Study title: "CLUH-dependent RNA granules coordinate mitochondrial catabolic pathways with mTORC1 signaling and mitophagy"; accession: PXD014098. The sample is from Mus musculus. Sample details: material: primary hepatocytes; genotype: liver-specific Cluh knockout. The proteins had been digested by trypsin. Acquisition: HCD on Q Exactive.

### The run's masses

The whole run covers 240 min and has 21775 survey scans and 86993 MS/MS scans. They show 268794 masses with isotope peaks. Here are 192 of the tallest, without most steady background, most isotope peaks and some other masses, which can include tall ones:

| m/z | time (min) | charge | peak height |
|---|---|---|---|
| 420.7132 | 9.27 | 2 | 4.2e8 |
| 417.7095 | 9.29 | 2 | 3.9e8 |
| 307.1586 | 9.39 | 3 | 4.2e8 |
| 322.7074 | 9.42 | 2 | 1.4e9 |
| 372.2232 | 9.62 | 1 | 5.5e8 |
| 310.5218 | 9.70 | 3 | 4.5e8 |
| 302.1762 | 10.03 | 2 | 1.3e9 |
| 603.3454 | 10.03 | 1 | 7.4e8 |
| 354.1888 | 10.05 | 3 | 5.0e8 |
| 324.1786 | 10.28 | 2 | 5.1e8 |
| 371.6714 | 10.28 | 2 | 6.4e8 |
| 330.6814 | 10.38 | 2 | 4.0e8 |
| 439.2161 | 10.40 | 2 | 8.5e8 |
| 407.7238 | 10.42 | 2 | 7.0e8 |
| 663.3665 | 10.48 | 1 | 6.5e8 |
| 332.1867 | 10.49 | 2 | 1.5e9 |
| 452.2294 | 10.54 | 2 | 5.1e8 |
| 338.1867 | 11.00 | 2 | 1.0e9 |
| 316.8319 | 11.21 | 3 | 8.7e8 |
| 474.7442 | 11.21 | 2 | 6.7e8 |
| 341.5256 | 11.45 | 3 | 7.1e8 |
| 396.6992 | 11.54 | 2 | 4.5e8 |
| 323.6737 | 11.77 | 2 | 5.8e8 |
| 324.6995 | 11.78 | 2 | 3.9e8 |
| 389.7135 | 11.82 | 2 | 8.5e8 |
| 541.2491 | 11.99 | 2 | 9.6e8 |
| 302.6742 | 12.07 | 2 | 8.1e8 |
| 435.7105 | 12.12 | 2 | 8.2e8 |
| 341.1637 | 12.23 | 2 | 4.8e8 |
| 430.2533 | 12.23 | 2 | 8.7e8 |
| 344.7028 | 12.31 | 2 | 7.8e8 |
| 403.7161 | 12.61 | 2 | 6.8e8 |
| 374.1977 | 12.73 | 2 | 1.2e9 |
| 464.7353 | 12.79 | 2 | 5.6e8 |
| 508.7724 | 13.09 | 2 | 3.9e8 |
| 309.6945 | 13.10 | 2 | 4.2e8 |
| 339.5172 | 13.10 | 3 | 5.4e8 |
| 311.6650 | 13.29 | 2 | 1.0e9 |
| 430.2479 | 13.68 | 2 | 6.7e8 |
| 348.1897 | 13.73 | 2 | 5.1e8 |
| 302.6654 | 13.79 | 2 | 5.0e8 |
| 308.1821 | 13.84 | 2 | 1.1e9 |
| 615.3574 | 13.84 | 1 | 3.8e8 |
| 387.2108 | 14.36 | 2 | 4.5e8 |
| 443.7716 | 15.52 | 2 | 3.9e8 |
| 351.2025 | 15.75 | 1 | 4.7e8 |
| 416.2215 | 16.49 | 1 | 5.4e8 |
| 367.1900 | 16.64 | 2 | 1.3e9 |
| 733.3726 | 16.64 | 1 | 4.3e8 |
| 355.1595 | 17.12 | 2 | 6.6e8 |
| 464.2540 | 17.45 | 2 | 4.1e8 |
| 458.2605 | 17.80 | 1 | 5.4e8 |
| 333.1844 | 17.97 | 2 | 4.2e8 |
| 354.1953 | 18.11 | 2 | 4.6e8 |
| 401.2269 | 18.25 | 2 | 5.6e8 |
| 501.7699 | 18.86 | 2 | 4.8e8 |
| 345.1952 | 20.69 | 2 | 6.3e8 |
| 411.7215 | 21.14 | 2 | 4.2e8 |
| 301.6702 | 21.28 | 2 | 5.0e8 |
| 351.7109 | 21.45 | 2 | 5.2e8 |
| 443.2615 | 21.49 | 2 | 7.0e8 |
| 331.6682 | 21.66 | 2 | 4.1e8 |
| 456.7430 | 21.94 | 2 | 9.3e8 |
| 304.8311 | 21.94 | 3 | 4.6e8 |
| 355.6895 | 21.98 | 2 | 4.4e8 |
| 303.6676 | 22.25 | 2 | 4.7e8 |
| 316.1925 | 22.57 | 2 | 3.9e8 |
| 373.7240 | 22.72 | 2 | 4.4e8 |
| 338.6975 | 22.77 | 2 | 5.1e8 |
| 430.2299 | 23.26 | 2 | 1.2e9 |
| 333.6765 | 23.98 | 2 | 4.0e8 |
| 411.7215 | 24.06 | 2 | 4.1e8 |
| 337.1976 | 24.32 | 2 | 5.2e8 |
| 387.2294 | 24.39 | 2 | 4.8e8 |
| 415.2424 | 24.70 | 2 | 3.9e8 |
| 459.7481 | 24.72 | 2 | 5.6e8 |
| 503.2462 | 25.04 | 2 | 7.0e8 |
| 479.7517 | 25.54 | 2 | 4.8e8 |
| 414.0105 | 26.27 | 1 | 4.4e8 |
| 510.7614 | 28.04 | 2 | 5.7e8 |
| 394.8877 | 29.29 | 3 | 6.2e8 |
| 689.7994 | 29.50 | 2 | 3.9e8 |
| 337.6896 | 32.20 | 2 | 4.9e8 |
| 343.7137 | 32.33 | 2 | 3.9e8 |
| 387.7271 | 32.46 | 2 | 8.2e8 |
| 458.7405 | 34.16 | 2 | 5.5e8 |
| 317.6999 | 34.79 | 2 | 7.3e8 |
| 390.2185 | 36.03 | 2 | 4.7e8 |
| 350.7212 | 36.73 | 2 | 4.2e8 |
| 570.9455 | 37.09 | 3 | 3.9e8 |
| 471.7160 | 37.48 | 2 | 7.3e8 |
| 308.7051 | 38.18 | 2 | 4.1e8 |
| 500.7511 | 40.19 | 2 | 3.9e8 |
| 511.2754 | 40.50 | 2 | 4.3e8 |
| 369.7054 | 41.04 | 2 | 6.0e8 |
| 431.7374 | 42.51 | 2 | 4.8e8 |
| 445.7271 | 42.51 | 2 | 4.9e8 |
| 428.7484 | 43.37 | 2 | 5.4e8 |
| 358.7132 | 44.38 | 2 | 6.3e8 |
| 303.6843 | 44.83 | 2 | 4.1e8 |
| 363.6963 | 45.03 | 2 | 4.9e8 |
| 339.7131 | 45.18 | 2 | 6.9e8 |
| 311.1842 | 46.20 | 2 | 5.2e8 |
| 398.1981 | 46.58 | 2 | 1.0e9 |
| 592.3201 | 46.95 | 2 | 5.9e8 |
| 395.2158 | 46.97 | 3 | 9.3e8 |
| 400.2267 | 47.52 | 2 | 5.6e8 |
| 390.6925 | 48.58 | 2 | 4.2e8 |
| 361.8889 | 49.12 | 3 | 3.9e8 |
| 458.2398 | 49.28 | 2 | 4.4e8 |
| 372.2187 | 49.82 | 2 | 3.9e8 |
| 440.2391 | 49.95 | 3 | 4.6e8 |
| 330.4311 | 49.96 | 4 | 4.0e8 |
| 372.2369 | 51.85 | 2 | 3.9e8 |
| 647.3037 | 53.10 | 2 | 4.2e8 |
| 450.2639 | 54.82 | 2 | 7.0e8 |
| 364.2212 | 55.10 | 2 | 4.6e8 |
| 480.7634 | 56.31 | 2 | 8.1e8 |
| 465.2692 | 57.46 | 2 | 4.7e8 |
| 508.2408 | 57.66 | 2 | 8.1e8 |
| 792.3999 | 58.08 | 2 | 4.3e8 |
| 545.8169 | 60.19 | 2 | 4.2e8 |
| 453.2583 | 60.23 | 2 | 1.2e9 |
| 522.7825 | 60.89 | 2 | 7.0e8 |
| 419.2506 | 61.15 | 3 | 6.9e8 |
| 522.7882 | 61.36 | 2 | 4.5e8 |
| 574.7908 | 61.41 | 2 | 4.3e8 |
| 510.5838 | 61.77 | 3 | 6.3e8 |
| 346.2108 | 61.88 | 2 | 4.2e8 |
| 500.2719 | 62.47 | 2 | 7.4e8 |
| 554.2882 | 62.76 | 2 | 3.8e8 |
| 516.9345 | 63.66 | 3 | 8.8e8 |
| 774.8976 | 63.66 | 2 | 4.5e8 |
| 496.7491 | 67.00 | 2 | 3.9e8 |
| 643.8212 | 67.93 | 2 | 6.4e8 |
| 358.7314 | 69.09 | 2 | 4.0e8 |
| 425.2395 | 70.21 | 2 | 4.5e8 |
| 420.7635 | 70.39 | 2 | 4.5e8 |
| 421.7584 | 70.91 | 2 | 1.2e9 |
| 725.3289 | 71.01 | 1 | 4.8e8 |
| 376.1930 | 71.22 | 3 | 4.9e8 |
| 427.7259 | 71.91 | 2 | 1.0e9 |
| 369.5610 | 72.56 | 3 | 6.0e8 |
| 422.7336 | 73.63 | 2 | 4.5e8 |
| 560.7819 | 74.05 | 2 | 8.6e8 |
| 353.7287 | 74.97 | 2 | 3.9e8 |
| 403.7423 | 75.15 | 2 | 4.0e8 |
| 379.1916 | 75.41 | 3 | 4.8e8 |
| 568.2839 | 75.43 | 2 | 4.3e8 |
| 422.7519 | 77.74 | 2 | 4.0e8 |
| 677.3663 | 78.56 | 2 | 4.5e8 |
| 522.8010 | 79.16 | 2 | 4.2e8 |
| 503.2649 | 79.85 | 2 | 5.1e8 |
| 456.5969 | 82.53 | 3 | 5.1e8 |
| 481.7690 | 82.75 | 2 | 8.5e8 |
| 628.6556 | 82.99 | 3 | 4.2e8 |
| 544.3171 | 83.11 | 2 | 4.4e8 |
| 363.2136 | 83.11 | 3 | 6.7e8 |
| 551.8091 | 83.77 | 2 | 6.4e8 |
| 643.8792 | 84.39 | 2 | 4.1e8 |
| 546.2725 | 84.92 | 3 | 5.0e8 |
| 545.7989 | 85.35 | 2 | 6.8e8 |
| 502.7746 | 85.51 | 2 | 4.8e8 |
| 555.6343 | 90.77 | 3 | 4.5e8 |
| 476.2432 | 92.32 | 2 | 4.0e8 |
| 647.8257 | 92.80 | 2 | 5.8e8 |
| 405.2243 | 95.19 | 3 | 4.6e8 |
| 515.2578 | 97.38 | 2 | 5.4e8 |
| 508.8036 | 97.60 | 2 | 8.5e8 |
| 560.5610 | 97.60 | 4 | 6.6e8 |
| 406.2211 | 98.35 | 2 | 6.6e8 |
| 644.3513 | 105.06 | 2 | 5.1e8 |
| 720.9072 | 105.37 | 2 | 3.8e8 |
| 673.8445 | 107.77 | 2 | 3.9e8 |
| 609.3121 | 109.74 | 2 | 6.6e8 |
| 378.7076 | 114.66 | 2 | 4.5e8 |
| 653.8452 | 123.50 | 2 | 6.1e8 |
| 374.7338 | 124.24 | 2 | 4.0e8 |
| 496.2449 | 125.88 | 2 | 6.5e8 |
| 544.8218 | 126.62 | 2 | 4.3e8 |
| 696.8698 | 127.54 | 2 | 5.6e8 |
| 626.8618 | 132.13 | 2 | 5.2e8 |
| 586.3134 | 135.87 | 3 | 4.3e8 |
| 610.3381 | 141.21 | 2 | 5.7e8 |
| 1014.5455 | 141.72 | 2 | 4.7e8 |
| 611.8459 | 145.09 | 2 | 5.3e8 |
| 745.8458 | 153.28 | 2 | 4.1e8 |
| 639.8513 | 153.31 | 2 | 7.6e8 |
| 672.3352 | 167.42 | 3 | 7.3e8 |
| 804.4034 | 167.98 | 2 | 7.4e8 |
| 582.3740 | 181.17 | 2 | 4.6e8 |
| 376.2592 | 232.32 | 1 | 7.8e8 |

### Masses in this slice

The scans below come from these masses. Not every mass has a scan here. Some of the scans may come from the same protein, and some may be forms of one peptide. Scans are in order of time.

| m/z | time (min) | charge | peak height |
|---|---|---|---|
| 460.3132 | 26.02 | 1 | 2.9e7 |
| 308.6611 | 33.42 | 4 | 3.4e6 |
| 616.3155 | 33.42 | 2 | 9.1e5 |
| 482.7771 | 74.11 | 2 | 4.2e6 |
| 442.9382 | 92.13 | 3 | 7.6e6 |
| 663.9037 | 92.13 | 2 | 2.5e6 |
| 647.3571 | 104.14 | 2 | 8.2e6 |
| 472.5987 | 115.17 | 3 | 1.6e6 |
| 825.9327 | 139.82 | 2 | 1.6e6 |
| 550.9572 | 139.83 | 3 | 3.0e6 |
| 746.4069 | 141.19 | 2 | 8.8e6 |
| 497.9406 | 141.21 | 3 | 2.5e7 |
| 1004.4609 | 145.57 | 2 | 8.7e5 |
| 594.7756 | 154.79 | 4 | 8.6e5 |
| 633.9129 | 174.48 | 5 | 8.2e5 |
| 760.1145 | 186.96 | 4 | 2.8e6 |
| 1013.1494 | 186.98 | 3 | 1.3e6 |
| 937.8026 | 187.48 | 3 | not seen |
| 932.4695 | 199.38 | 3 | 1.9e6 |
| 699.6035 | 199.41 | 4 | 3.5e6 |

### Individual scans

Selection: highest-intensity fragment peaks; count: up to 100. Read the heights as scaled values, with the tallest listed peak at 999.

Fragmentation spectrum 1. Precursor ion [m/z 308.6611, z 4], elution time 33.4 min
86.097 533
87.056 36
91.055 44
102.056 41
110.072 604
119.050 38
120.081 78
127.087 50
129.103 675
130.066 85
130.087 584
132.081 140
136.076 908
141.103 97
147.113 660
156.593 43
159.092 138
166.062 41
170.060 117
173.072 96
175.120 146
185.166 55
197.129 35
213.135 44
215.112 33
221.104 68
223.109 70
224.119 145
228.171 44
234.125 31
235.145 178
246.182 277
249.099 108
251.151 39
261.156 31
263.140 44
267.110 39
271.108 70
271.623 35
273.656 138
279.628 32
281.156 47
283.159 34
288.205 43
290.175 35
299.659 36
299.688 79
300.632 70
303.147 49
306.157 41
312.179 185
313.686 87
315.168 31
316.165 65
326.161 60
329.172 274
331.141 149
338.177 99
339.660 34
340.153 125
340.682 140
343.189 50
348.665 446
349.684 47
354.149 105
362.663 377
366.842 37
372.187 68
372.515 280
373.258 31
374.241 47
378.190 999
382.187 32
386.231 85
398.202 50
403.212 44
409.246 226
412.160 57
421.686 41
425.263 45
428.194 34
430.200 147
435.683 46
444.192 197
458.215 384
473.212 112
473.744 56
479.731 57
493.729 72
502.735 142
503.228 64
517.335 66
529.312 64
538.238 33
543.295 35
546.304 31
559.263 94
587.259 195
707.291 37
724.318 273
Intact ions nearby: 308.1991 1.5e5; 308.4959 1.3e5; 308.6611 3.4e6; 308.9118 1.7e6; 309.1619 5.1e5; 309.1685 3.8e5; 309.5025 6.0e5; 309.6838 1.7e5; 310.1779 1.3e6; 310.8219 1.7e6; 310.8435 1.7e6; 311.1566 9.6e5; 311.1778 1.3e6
Ions assigned:
147.11 → y1 +K
246.18 → y2 +V
409.25 → y3 +Y
546.30 → y4 +H
273.66 → y4^2
338.18 → y5^2 +E
473.74 → y7^2 +RD
316.17 → y7^3
378.19 → y8^3 +W
493.73 → b7^2
129.10 → y1-H2O
130.09 → y1-NH3
228.17 → y2-H2O
329.17 → y5-H2O^2
458.22 → int WRD
538.24 → int RDEH
587.26 → int WRDE
102.06 → imm. E
110.07 → imm. H
136.08 → imm. Y
159.09 → imm. W
Sequences that fit:
* VWRDEHYVK (prob. 99%)
Protein: Transferrin receptor protein 1 (Tfrc, Q62351)

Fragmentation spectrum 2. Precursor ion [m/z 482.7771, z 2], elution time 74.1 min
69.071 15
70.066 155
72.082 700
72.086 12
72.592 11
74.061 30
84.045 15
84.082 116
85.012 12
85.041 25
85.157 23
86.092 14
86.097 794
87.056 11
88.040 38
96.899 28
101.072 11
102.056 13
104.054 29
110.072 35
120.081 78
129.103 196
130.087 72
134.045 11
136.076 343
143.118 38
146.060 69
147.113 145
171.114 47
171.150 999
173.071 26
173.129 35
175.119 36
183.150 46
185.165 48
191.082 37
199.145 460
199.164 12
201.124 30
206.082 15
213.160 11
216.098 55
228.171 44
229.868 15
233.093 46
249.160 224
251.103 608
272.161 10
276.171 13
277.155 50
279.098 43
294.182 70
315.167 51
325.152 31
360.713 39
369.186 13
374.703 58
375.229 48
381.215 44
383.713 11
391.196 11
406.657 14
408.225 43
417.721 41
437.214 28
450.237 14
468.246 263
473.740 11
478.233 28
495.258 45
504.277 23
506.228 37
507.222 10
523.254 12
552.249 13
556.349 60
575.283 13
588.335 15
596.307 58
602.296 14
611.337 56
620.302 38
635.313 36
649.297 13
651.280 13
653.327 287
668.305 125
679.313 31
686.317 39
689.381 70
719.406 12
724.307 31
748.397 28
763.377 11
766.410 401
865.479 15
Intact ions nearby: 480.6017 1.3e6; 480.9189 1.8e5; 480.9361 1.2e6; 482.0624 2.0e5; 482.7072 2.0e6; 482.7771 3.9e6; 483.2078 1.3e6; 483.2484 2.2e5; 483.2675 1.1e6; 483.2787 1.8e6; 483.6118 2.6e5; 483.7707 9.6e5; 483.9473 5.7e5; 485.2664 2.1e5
Ions assigned:
147.11 → y1 +K
294.18 → y2 +F
408.23 → y3 +N
495.26 → y4 +S
596.31 → y5 +T
653.33 → y6 +G
766.41 → y7 +L
383.71 → y7^2
865.48 → y8 +V
199.15 → b2 +VV
129.10 → y1-H2O
130.09 → y1-NH3
276.17 → y2-H2O
277.16 → y2-NH3
391.20 → y3-NH3
478.23 → y4-NH3
635.31 → y6-H2O
748.40 → y7-H2O
374.70 → y7-H2O^2
171.15 → a2
143.12 → int LG-CO
171.11 → int LG
185.17 → int VL-CO
213.16 → int VL
272.16 → int LGT
72.08 → imm. V
74.06 → imm. T
84.08 → imm. K-NH3
86.10 → imm. L/I
87.06 → imm. N
120.08 → imm. F
Sequences that fit:
* VVLGTSNFK (prob. 99%)
Protein: Transferrin receptor protein 1 (Tfrc, Q62351)

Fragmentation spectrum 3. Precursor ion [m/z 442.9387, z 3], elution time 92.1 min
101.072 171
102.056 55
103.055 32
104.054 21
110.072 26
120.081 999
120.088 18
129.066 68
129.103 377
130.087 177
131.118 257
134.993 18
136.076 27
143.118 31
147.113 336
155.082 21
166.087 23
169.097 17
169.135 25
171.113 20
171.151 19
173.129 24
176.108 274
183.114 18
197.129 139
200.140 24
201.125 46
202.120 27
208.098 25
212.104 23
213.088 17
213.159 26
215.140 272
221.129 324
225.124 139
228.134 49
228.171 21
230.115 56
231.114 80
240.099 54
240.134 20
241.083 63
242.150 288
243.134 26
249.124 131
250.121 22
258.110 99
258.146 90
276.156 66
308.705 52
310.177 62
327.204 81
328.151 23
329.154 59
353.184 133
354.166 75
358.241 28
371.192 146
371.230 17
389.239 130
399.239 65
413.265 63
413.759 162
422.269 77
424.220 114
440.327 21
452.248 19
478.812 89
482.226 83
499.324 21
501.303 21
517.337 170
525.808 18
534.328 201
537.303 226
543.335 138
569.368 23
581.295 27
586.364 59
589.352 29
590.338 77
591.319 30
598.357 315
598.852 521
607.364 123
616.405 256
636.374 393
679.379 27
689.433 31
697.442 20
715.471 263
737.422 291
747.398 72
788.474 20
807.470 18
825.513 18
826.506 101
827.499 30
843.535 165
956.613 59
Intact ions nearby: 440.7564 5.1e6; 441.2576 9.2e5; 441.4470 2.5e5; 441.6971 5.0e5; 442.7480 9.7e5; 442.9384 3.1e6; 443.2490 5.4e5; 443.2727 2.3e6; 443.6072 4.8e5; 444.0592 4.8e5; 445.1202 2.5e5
Ions assigned:
147.11 → y1 +K
276.16 → y2 +E
389.24 → y3 +L
517.34 → y4 +K
616.41 → y5 +V
308.71 → y5^2
715.47 → y6 +V
358.24 → y6^2
843.54 → y7 +Q
422.27 → y7^2
956.61 → y8 +I
478.81 → y8^2
543.34 → y9^2 +E
607.36 → y10^2 +Q
242.15 → b2 +IQ
371.19 → b3 +E
129.10 → y1-H2O
130.09 → y1-NH3
258.15 → y2-H2O
371.23 → y3-H2O
499.32 → y4-H2O
825.51 → y7-H2O
826.51 → y7-NH3
413.27 → y7-H2O^2
413.76 → y7-NH3^2
534.33 → y9-H2O^2
598.36 → y10-H2O^2
598.85 → y10-NH3^2
225.12 → b2-NH3
353.18 → b3-H2O
354.17 → b3-NH3
200.14 → int QV-CO
215.14 → int EI-CO
228.13 → int QV
228.17 → int VK
230.12 → int QE-CO
240.10 → int QE-H2O
243.13 → int EI
258.11 → int QE
327.20 → int QVV
440.33 → int VVKL
101.07 → imm. Q
102.06 → imm. E
Sequences that fit:
* IQEIQVVKLEK (prob. 99%)
Protein: Large ribosomal subunit protein bL19m (Mrpl19, Q9D338)
Likely co-fragmented peptide: FTVLNYK (2+, m/z 442.75): b2 249.12, y2 310.18, y3 424.22, y4 537.30, y5 636.37, y6 737.42

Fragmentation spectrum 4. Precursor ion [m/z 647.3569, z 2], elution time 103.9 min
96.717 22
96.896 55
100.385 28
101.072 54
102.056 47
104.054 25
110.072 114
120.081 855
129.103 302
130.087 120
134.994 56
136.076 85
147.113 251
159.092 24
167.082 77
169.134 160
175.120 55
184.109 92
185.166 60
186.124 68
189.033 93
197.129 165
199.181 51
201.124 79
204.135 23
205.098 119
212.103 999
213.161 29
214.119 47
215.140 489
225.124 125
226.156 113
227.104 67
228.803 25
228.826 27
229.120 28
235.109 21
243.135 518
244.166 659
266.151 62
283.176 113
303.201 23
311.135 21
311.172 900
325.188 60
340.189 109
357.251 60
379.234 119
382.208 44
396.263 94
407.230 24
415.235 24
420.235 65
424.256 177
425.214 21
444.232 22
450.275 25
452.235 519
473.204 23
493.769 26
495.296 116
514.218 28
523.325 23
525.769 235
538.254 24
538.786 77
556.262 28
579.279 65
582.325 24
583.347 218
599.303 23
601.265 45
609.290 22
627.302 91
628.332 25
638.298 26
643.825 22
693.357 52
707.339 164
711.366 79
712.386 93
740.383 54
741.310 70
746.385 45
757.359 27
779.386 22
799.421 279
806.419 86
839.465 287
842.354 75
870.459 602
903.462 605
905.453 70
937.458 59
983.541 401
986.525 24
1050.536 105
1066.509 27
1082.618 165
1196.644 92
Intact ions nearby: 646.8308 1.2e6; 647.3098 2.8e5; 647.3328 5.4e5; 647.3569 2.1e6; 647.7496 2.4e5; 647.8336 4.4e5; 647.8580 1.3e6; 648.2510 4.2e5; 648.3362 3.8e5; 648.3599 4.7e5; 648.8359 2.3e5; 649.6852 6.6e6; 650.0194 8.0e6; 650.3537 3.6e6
Ions assigned:
147.11 → y1 +K
244.17 → y2 +P
357.25 → y3 +I
583.35 → y5 +PE
712.39 → y6 +E
799.42 → y7 +S
870.46 → y8 +A
983.54 → y9 +L
1082.62 → y10 +V
1196.64 → y11 +N
212.10 → b2 +PN
311.17 → b3 +V
424.26 → b4 +L
495.30 → b5 +A
582.33 → b6 +S
711.37 → b7 +E
937.46 → b9 +PE
129.10 → y1-H2O
130.09 → y1-NH3
226.16 → y2-H2O
407.23 → b4-NH3
693.36 → b7-H2O
184.11 → a2
283.18 → a3
396.26 → a4
185.17 → int VL-CO
186.12 → int NV-CO
213.16 → int VL
214.12 → int NV
215.14 → int EI-CO
225.12 → int EI-H2O
227.10 → int EP
243.14 → int EI
340.19 → int PEI
102.06 → imm. E
Sequences that fit:
* PNVLASEPEIPK (prob. 99%)
Protein: Adenylate kinase 2, mitochondrial (Ak2, Q9WTP6)

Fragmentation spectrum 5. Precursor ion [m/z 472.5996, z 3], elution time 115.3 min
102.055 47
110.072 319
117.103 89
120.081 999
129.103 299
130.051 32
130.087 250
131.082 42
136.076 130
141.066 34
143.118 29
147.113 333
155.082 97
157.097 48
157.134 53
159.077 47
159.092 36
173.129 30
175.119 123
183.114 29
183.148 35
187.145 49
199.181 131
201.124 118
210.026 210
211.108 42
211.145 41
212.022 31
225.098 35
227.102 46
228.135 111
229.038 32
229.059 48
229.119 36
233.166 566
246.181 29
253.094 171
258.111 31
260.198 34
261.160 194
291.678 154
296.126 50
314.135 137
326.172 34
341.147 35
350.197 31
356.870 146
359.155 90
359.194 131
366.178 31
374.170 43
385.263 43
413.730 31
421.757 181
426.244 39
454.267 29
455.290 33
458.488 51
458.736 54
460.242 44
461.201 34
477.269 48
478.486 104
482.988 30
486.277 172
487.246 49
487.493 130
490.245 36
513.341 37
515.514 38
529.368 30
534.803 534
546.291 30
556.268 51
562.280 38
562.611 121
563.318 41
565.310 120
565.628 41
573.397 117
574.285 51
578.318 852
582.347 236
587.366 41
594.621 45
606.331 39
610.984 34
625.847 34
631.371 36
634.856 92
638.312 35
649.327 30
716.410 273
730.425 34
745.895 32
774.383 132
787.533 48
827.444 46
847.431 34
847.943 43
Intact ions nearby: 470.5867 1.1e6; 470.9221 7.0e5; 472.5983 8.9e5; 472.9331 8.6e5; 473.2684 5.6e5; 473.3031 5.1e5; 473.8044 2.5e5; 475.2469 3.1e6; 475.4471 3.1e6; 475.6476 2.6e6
Ions assigned:
175.12 → y1 +R
582.35 → y5
291.68 → y5^2
421.76 → y7^2 +FI
486.28 → y8^2 +E
534.80 → y9^2 +P
356.87 → y9^3
578.32 → y10^2 +S
634.86 → y11^2 +L
261.16 → b2 +FL
574.29 → b5 +SPE
477.27 → y8-H2O^2
233.17 → a2
546.29 → a5
173.13 → int LS-CO
183.11 → int LS-H2O
183.15 → int IP-CO
201.12 → int LS
211.15 → int IP
227.10 → int PE
296.13 → int SPE-H2O
314.14 → int SPE
374.17 → int PEF
461.20 → int SPEF
102.06 → imm. E
120.08 → imm. F
Sequences that fit:
* FLSPEFIPPRGR (prob. 99%)
Protein: Large ribosomal subunit protein bL19m (Mrpl19, Q9D338)

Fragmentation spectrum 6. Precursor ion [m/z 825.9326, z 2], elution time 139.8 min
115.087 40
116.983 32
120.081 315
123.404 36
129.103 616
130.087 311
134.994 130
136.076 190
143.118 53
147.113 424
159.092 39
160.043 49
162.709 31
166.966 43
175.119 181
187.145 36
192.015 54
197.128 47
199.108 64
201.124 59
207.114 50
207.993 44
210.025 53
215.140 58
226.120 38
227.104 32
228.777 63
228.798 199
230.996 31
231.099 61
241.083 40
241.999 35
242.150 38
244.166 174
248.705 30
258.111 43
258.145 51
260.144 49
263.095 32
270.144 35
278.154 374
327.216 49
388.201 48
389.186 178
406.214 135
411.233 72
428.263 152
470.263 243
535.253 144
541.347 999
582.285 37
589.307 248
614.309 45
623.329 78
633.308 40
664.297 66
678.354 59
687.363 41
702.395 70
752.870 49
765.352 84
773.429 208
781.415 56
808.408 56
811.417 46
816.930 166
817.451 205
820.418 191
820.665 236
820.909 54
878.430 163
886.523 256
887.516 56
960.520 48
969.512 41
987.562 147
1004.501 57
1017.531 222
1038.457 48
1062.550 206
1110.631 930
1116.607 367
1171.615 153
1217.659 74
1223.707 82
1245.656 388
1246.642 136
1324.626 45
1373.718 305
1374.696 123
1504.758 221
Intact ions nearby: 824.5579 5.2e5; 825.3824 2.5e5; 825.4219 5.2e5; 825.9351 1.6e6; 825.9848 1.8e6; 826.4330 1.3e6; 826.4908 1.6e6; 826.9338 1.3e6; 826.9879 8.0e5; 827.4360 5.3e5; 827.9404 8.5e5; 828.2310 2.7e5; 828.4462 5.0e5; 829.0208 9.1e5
Ions assigned:
147.11 → y1 +K
278.15 → y2 +M
406.21 → y3 +Q
535.25 → y4 +E
664.30 → y5 +E
765.35 → y6 +T
878.43 → y7 +L
1062.55 → y9 +LA
1324.63 → y11 +FD
327.22 → b3 +GIR
589.31 → b5 +FD
702.40 → b6 +L
773.43 → b7 +A
886.52 → b8 +L
987.56 → b9 +T
1116.61 → b10 +E
1245.66 → b11 +E
623.33 → b11^2
1373.72 → b12 +Q
687.36 → b12^2
1504.76 → b13 +M
752.87 → b13^2
129.10 → y1-H2O
130.09 → y1-NH3
260.14 → y2-H2O
388.20 → y3-H2O
389.19 → y3-NH3
678.35 → b12-H2O^2
143.12 → a2
1217.66 → a11
816.93 → prec-H2O^2
187.15 → int LT-CO
197.13 → int LT-H2O
215.14 → int LT
231.10 → int TE
258.11 → int EQ
120.08 → imm. F
Sequences that fit:
* GIRFDLALTEEQMK (prob. 99%)
Protein: Large ribosomal subunit protein bL19m (Mrpl19, Q9D338)

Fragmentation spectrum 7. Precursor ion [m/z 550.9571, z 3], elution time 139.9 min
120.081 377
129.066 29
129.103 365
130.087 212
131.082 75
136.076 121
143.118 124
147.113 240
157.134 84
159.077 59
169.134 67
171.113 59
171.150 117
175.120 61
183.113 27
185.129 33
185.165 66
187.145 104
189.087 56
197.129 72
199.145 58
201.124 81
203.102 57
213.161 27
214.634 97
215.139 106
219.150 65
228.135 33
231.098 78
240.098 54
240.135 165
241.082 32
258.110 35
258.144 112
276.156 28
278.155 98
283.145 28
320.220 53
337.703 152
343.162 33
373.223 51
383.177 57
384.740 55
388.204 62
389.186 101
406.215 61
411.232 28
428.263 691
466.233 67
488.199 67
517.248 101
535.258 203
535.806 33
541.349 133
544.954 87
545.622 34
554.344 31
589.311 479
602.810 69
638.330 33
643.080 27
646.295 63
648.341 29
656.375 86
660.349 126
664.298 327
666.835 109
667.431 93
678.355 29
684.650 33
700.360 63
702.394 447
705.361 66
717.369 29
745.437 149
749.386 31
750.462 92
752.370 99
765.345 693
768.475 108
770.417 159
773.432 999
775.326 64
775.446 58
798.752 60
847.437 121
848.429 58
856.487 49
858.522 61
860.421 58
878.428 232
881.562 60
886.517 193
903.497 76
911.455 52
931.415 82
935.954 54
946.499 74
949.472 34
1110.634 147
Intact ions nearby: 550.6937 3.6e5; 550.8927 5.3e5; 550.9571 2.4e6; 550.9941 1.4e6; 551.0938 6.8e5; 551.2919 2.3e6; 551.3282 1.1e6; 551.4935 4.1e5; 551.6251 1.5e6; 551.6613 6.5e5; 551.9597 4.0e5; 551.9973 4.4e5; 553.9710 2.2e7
The same neutral mass as scan 6, in a different charge state and at about the same time. The peaks in common include scan 6's b8, y1, y2, y3, y4, y5, y6 and y7.
Ions assigned:
147.11 → y1 +K
278.16 → y2 +M
406.22 → y3 +Q
535.26 → y4 +E
664.30 → y5 +E
765.35 → y6 +T
383.18 → y6^2
878.43 → y7 +L
949.47 → y8 +A
171.11 → b2 +GI
589.31 → b5 +RFD
702.39 → b6 +L
773.43 → b7 +A
886.52 → b8 +L
129.10 → y1-H2O
130.09 → y1-NH3
388.20 → y3-H2O
389.19 → y3-NH3
517.25 → y4-H2O
646.30 → y5-H2O
860.42 → y7-H2O
466.23 → y8-H2O^2
678.36 → b12-H2O^2
143.12 → a2
745.44 → a7
858.52 → a8
544.95 → prec-H2O^3
157.13 → int LA-CO
185.13 → int LA
187.15 → int LT-CO
197.13 → int LT-H2O
203.10 → int TE-CO
215.14 → int LT
231.10 → int TE
240.10 → int EQ-H2O
258.11 → int EQ
488.20 → int TEEQ
120.08 → imm. F
Sequences that fit:
* GIRFDLALTEEQMK (prob. 99%)
Protein: Large ribosomal subunit protein bL19m (Mrpl19, Q9D338)
Likely co-fragmented peptide: GVLRQITLNDLPVGR (3+, m/z 550.99): y1 175.12, y4 428.26, y5 541.35, b5 554.34, y6 656.38, b6 667.43, b7 768.48, y7 770.42, b8 881.56, b10 1110.63

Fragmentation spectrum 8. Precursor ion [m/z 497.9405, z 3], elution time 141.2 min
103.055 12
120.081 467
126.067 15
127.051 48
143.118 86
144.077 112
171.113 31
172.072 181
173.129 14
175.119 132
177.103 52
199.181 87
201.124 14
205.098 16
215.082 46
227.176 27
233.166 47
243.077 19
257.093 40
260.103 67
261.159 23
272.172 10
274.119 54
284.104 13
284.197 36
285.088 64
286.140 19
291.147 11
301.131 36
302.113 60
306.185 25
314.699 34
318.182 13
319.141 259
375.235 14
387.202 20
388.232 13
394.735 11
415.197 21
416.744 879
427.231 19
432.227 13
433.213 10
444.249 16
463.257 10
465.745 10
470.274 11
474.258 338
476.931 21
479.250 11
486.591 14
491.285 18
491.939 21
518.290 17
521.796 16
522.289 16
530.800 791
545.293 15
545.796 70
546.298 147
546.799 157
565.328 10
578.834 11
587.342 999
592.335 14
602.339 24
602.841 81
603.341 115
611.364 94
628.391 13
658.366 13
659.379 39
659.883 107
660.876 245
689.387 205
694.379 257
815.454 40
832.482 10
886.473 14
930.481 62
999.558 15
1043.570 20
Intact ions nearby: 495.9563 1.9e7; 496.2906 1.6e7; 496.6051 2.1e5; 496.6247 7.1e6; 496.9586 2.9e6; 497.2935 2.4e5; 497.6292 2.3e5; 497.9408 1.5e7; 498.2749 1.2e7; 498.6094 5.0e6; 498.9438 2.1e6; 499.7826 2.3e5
Ions assigned:
175.12 → y1 +R
375.24 → y3 +TV
628.39 → y5 +PR
314.70 → y5^2
388.23 → y6^2 +F
832.48 → y7 +G
416.74 → y7^2
474.26 → y8^2 +D
530.80 → y9^2 +L
587.34 → y10^2 +L
660.88 → y11^2 +F
689.39 → y12^2 +G
172.07 → b2 +NG
319.14 → b3 +F
432.23 → b4 +L
611.36 → y5-NH3
306.19 → y5-NH3^2
815.45 → y7-NH3
930.48 → y8-NH3
465.75 → y8-NH3^2
1043.57 → y9-NH3
521.80 → y9-H2O^2
522.29 → y9-NH3^2
578.83 → y10-NH3^2
301.13 → b3-H2O
302.11 → b3-NH3
415.20 → b4-NH3
144.08 → a2
291.15 → a3
491.94 → prec-H2O^3
173.13 → int TV-CO
177.10 → int GF-CO
199.18 → int LL-CO
201.12 → int TV
205.10 → int GF
227.18 → int LL
233.17 → int FL-CO
261.16 → int FL
286.14 → int LDG
318.18 → int GFL
120.08 → imm. F
Sequences that fit:
* NGFLLDGFPRTVR (prob. 99%)
Protein: Adenylate kinase 2, mitochondrial (Ak2, Q9WTP6)

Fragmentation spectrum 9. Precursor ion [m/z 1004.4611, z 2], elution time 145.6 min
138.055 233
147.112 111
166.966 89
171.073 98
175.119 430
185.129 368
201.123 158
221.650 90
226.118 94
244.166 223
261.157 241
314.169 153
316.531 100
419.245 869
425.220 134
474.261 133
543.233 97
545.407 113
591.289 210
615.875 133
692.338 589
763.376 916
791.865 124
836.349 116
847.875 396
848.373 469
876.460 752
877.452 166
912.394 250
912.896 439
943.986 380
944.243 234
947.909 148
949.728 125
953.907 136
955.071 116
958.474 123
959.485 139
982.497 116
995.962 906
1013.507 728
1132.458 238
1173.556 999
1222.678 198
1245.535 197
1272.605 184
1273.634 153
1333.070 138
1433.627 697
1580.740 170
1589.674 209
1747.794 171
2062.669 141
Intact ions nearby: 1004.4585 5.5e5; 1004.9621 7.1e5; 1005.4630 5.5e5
Ions assigned:
175.12 → y1 +R
419.25 → y3 +ML
591.29 → y5 +GD
692.34 → y6 +T
763.38 → y7 +A
876.46 → y8 +L
1013.51 → y9 +H
1173.56 → y10 +C(cam)
1272.61 → y11 +V
847.88 → y14^2 +N(deam)FC(cam)
912.39 → y15^2 +E
947.91 → y16^2 +A
185.13 → b2 +LA
314.17 → b3 +E
1132.46 → b9
1245.54 → b10 +L
1589.67 → b14
848.37 → y14^2+i
912.90 → y15^2+i
Sequences that fit:
* LAEN(deam)FC(cam)VC(cam)HLATGDMLR (prob. 75%)
Protein: Adenylate kinase 2, mitochondrial (Ak2, Q9WTP6), if the peptide is right

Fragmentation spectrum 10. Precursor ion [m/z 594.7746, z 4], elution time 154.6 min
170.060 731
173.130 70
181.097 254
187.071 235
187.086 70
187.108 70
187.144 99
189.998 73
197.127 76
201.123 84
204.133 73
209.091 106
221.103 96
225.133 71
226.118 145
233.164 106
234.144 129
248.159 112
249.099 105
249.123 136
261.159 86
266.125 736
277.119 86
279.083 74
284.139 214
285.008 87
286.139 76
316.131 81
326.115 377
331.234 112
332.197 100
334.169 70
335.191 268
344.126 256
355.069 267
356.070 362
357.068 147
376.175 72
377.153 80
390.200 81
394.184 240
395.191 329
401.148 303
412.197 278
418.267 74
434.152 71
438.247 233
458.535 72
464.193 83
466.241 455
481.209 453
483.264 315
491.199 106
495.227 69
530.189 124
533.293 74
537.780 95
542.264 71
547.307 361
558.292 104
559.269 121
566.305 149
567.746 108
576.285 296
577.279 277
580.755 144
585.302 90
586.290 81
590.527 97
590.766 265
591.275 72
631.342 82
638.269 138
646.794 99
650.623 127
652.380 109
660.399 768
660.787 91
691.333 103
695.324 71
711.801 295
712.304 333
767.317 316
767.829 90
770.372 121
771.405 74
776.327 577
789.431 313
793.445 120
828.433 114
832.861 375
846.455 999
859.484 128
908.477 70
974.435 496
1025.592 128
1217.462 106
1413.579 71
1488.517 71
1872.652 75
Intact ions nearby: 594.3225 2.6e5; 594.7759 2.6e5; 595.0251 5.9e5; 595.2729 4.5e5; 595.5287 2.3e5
Ions assigned:
234.14 → y2 +SK
335.19 → y3 +T
580.76 → y9^2
638.27 → y10^2 +D
711.80 → y11^2 +F
776.33 → y12^2 +E
832.86 → y13^2 +I
974.44 → y15^2 +PW
767.32 → y12-H2O^2
412.20 → b3-NH3
695.32 → b5-NH3
712.30 → y11^2+i
Sequences that fit:
* WNKPWIEFDMMREYDTSK (prob. 90%)
Protein: Large ribosomal subunit protein bL19m (Mrpl19, Q9D338)

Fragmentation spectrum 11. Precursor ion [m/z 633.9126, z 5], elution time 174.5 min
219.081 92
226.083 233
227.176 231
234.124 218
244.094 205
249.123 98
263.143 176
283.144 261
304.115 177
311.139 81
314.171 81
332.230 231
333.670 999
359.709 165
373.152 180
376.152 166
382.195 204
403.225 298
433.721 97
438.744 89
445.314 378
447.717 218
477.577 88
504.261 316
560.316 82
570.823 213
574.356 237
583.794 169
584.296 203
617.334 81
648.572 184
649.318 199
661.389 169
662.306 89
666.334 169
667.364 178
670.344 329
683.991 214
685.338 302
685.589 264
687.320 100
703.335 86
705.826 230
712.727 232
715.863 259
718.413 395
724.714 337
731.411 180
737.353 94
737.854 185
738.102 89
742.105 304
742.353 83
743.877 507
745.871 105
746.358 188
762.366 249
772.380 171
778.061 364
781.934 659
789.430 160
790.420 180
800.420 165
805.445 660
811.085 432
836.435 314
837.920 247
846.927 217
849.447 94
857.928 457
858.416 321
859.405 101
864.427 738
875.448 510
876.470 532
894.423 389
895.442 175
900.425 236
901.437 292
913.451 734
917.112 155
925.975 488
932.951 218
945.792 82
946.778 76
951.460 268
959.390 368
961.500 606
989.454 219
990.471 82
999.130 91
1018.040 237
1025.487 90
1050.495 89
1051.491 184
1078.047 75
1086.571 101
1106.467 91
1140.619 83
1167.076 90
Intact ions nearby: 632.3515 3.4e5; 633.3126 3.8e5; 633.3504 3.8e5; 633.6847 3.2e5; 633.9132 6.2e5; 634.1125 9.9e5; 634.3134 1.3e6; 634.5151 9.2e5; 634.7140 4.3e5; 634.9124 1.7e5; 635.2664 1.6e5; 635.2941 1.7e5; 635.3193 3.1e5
Ions assigned:
332.23 → y3 +GKK
445.31 → y4 +L
574.36 → y5 +E
661.39 → y6 +S
718.41 → y7 +G
359.71 → y7^2
805.45 → y8 +S
403.23 → y8^2
876.47 → y9 +A
438.74 → y9^2
667.36 → y13^2
789.43 → y15^2 +ML
875.45 → y17^2 +GD
925.98 → y18^2 +T
961.50 → y19^2 +A
1018.04 → y20^2 +L
1086.57 → y21^2 +H
724.71 → y21^3
778.06 → y22^3 +C(cam)
811.09 → y23^3 +V
864.43 → y24^3 +C(cam)
913.45 → y25^3 +F
951.46 → y26^3 +N
314.17 → b3 +LAE
687.32 → b18^3
1078.05 → y21-NH3^2
Sequences that fit:
* LAENFC(cam)VC(cam)HLATGDMLRAMVASGSELGKK (prob. 99%)
Protein: Adenylate kinase 2, mitochondrial (Ak2, Q9WTP6)

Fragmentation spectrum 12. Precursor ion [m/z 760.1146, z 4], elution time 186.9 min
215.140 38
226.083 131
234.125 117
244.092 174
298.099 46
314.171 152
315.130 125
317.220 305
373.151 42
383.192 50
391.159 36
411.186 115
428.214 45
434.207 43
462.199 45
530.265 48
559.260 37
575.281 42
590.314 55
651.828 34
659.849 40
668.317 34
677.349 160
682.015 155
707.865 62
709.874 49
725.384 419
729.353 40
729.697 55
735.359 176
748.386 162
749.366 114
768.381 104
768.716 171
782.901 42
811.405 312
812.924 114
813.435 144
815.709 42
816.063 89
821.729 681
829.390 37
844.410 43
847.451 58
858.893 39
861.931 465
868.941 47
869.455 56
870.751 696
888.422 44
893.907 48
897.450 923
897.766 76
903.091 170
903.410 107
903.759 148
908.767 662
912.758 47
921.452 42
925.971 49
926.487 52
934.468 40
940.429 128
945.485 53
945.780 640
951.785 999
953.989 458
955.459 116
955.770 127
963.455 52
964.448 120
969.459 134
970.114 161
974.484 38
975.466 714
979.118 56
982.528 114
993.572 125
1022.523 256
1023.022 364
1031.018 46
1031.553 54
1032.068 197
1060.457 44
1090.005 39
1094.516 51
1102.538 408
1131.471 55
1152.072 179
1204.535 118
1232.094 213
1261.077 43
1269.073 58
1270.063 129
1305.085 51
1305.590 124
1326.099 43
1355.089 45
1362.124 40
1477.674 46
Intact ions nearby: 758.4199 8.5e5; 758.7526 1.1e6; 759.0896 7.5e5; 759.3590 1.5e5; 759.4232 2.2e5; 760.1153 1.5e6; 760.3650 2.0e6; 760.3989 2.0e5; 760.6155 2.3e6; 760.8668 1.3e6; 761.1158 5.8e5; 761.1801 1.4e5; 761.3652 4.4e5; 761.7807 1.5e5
Compared with scan 11, the neutral mass is about 128.10 Da lighter. Recurring here: that scan's b3. Moved by the same mass, divided by the ion's charge: that scan's y4 to 317.22 (y3 here), y7 to 590.31 (y6 here), y8 to 677.35 (y7 here), y9 to 748.39 (y8 here), y15^2 to 725.38 (y14^2 here).
Ions assigned:
317.22 → y3 +LGK
590.31 → y6 +GSE
677.35 → y7 +S
748.39 → y8 +A
847.45 → y9 +V
725.38 → y14^2
782.90 → y15^2 +D
811.41 → y16^2 +G
861.93 → y17^2 +T
897.45 → y18^2 +A
953.99 → y19^2 +L
1022.52 → y20^2 +H
682.02 → y20^3
1102.54 → y21^2 +C(cam)
735.36 → y21^3
1152.07 → y22^2 +V
768.38 → y22^3
1232.09 → y23^2 +C(cam)
821.73 → y23^3
870.75 → y24^3 +F
908.77 → y25^3 +N
951.79 → y26^3 +E
975.47 → y27^3 +A
314.17 → b3 +LAE
428.21 → b4 +N
575.28 → b5 +F
1131.47 → b9
964.45 → b27^3
945.49 → y19-NH3^2
411.19 → b4-NH3
226.08 → int EN-H2O
244.09 → int EN
298.10 → int C(cam)H
315.13 → int AEN
373.15 → int ENF-H2O
391.16 → int ENF
462.20 → int AENF
768.72 → y22^3+i
1023.02 → y20^2+i
Sequences that fit:
* LAENFC(cam)VC(cam)HLATGDMLRAMVASGSELGK (prob. 99%)
Protein: Adenylate kinase 2, mitochondrial (Ak2, Q9WTP6)

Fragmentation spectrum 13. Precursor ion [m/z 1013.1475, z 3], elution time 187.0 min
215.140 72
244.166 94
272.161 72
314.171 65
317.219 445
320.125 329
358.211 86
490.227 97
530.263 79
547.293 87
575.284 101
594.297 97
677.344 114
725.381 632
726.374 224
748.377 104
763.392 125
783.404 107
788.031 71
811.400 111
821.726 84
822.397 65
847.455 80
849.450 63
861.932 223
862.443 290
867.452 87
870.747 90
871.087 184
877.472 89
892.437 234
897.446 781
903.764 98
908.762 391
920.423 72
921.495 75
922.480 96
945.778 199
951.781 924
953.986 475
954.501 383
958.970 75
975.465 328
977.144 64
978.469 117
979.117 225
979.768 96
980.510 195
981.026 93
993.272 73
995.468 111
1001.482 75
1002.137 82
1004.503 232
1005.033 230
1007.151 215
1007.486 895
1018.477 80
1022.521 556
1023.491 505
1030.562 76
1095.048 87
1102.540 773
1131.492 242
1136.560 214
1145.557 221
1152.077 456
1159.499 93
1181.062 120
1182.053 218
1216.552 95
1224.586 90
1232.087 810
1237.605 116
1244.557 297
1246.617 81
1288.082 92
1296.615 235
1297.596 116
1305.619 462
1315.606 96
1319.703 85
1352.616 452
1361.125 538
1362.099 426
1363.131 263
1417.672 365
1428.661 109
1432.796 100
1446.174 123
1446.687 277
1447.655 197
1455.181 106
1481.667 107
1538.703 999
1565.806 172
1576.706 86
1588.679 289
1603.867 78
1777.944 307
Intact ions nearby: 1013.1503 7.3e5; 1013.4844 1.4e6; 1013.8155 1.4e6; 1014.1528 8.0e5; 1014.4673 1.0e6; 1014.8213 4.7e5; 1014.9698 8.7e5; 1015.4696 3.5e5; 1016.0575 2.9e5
The same neutral mass as scan 12, at another charge and at about the same time. Shared peaks include scan 12's y19^2, y20^2, y21^2, y22^2, y23^2, y25^3, y26^3 and y27^3.
Ions assigned:
317.22 → y3 +LGK
677.34 → y7
748.38 → y8 +A
847.46 → y9 +V
725.38 → y14^2
811.40 → y16^2 +GD
861.93 → y17^2 +T
897.45 → y18^2 +A
953.99 → y19^2 +L
1022.52 → y20^2 +H
1102.54 → y21^2 +C(cam)
1152.08 → y22^2 +V
1232.09 → y23^2 +C(cam)
1305.62 → y24^2 +F
908.76 → y25^3 +N
951.78 → y26^3 +E
975.47 → y27^3 +A
314.17 → b3 +LAE
575.28 → b5 +NF
1131.49 → b9
1244.56 → b10 +L
1315.61 → b11 +A
1588.68 → b14 +TGD
1181.06 → b21^2
1224.59 → b22^2 +S
1296.62 → b24^2 +GS
1361.13 → b25^2 +E
1417.67 → b26^2 +L
1446.17 → b27^2 +G
1297.60 → b11-H2O
1288.08 → b24-NH3^2
1352.62 → b25-NH3^2
1007.15 → prec-H2O^3
1007.49 → prec-NH3^3
1446.69 → b27^2+i
Sequences that fit:
* LAENFC(cam)VC(cam)HLATGDMLRAMVASGSELGK (prob. 99%)
Protein: Adenylate kinase 2, mitochondrial (Ak2, Q9WTP6)

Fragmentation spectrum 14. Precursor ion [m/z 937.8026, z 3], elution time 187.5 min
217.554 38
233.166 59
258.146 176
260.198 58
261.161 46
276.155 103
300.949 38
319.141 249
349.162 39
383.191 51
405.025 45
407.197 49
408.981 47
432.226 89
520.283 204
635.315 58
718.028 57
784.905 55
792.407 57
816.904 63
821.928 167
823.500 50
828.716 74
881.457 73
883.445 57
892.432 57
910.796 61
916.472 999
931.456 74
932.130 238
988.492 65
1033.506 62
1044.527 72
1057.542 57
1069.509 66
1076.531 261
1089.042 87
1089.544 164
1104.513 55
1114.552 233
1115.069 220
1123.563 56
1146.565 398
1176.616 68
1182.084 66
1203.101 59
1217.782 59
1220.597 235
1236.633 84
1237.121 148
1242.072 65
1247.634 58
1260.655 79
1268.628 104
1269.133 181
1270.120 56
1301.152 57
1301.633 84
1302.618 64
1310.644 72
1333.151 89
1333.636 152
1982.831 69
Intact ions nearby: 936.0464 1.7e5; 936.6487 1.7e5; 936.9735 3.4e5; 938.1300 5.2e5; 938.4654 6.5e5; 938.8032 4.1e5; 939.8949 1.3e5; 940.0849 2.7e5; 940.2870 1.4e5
Relative to scan 8, this peptide measures about 1319.59 Da heavier. Shared peaks include scan 8's b3 and b4. Shifted by that mass, divided by the ion's charge: that scan's y7^2 to 1076.53 (y18^2 here).
Ions assigned:
276.16 → y2 +EK
407.20 → y3 +M
520.28 → y4 +L
635.32 → y5 +D
1076.53 → y18^2
319.14 → b3 +NGF
432.23 → b4 +L
1089.04 → b19^2
1146.57 → b20^2 +D
1203.10 → b21^2 +L
1268.63 → b22^2 +M
1333.15 → b23^2 +E
258.15 → y2-H2O
1044.53 → y18-CH4SO^2
1182.08 → y20-NH3^2
916.47 → prec-CH4SO^3
932.13 → prec-NH3^3
1089.54 → b19^2+i
1269.13 → b22^2+i
Sequences that fit:
* NGFLLDGFPRTVRQAEM(ox)LDDLMEK (prob. 90%)
Protein: Adenylate kinase 2, mitochondrial (Ak2, Q9WTP6)

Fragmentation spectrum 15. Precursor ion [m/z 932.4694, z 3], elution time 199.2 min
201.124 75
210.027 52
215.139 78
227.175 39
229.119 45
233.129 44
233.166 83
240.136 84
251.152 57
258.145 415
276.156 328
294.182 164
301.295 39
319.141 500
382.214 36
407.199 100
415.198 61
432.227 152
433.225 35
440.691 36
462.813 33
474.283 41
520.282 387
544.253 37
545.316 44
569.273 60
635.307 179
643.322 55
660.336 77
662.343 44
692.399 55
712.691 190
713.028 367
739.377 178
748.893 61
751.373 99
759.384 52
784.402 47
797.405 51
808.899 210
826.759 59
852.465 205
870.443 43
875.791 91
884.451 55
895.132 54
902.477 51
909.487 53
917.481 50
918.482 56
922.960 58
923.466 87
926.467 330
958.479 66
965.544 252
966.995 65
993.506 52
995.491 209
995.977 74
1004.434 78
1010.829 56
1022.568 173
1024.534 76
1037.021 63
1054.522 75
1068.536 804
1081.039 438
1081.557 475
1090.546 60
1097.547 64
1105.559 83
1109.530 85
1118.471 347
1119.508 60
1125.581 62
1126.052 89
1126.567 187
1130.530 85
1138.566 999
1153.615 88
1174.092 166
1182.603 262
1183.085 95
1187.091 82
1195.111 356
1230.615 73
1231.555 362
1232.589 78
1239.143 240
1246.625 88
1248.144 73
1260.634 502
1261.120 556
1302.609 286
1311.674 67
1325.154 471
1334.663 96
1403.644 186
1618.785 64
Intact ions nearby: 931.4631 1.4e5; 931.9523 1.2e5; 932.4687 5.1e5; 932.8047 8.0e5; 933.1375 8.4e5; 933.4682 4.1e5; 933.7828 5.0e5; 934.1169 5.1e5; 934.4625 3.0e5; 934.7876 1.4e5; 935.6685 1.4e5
Compared with scan 14, this peptide measures about 16.00 Da lighter. The peaks in common include that scan's b3, b4, y2, y3, y4 and y5. Shifted by that mass, divided by the ion's charge: scan 14's b19^2 to 1081.04, b20^2 to 1138.57, b21^2 to 1195.11, b22^2 to 1260.63, b23^2 to 1325.15.
Ions assigned:
276.16 → y2 +EK
407.20 → y3 +M
520.28 → y4 +L
635.31 → y5 +D
1068.54 → y18^2
1126.05 → y19^2 +D
1182.60 → y20^2 +L
1239.14 → y21^2 +L
319.14 → b3 +NGF
432.23 → b4 +L
545.32 → b5 +L
660.34 → b6 +D
967.00 → b17^2
1081.04 → b19^2 +LD
1138.57 → b20^2 +D
1195.11 → b21^2 +L
1260.63 → b22^2 +M
1325.15 → b23^2 +E
258.15 → y2-H2O
1174.09 → y20-NH3^2
1230.62 → y21-NH3^2
415.20 → b4-NH3
643.32 → b6-NH3
958.48 → b17-NH3^2
926.47 → prec-H2O^3
201.12 → int TV
227.18 → int LL
229.12 → int LD
Sequences that fit:
* NGFLLDGFPRTVRQAEMLDDLMEK (prob. 90%)
Protein: Adenylate kinase 2, mitochondrial (Ak2, Q9WTP6)

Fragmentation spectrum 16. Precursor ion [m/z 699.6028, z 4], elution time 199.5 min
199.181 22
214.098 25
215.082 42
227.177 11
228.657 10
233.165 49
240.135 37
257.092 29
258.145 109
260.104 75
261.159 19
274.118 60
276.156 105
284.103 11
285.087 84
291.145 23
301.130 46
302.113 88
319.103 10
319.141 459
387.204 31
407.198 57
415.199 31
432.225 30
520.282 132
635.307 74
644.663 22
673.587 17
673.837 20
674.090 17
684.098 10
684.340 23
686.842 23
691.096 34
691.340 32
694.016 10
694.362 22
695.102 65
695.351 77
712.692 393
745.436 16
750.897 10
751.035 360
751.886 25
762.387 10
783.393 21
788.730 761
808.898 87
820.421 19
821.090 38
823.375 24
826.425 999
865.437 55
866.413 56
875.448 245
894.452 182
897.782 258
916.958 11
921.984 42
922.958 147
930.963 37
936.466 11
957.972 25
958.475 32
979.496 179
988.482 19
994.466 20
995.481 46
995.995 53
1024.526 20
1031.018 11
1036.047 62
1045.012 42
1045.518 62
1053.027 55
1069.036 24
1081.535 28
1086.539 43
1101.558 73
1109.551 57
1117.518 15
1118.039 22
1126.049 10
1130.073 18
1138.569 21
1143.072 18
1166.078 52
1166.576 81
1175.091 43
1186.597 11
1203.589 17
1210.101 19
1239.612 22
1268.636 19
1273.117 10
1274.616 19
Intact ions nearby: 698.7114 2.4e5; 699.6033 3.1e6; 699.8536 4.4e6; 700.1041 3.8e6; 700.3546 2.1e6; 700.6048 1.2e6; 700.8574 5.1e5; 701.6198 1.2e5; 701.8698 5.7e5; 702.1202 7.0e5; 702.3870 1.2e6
The same neutral mass as scan 15, in a different charge state and at about the same time. The peaks in common include that scan's b3, b4, b20^2, y2, y3, y4, y5 and y19^2.
Ions assigned:
276.16 → y2 +EK
407.20 → y3 +M
520.28 → y4 +L
635.31 → y5 +D
994.47 → y8 +MLD
644.66 → y16^3
712.69 → y18^3 +GF
1126.05 → y19^2 +D
751.04 → y19^3
788.73 → y20^3 +L
826.43 → y21^3 +L
875.45 → y22^3 +F
894.45 → y23^3 +G
319.14 → b3 +NGF
432.23 → b4 +L
1138.57 → b20^2
258.15 → y2-H2O
1031.02 → y17-H2O^2
301.13 → b3-H2O
302.11 → b3-NH3
415.20 → b4-NH3
958.48 → b17-NH3^2
1186.60 → b21-NH3^2
291.15 → a3
695.10 → prec-H2O^4
695.35 → prec-NH3^4
199.18 → int LL-CO
227.18 → int LL
233.17 → int FL-CO
261.16 → int FL
Sequences that fit:
* NGFLLDGFPRTVRQAEMLDDLMEK (prob. 99%)
Protein: Adenylate kinase 2, mitochondrial (Ak2, Q9WTP6)

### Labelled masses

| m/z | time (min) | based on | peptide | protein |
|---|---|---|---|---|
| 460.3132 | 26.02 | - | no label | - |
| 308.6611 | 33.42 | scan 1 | VWRDEHYVK | Tfrc |
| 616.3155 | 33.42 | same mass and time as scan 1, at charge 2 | VWRDEHYVK | Tfrc |
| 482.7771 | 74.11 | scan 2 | VVLGTSNFK | Tfrc |
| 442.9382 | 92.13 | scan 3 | IQEIQVVKLEK | Mrpl19 |
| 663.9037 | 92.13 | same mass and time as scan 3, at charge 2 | IQEIQVVKLEK | Mrpl19 |
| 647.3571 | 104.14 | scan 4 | PNVLASEPEIPK | Ak2 |
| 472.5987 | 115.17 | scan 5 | FLSPEFIPPRGR | Mrpl19 |
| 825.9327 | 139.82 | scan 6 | GIRFDLALTEEQMK | Mrpl19 |
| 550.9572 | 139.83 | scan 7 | GIRFDLALTEEQMK | Mrpl19 |
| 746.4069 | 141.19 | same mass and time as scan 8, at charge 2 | NGFLLDGFPRTVR | Ak2 |
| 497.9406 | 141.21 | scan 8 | NGFLLDGFPRTVR | Ak2 |
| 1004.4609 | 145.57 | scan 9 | LAEN(deam)FC(cam)VC(cam)HLATGDMLR (uncertain) | Ak2, if the peptide is right |
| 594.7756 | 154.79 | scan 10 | WNKPWIEFDMMREYDTSK | Mrpl19 |
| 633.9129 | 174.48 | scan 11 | LAENFC(cam)VC(cam)HLATGDMLRAMVASGSELGKK | Ak2 |
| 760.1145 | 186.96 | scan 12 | LAENFC(cam)VC(cam)HLATGDMLRAMVASGSELGK | Ak2 |
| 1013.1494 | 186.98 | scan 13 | LAENFC(cam)VC(cam)HLATGDMLRAMVASGSELGK | Ak2 |
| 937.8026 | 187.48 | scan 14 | NGFLLDGFPRTVRQAEM(ox)LDDLMEK | Ak2 |
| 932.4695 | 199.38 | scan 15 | NGFLLDGFPRTVRQAEMLDDLMEK | Ak2 |
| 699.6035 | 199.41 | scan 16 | NGFLLDGFPRTVRQAEMLDDLMEK | Ak2 |

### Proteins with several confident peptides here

- Scans 1 and 2: 2 peptides of Transferrin receptor protein 1 (Tfrc, Q62351). These scans cover residues 183-191 and 490-498 of its 763 residues.
- Scans 3, 5, 6, 7 and 10: 4 peptides of Large ribosomal subunit protein bL19m (Mrpl19, Q9D338). These scans cover residues 75-86, 171-181, 242-255 and 260-277 of its 292 residues.
- Scans 4, 8, 11, 12, 13, 14, 15 and 16: 5 peptides of Adenylate kinase 2, mitochondrial (Ak2, Q9WTP6). These scans cover residues 3-14, 35-63 and 94-117 of its 239 residues. Scan 9 may belong here too.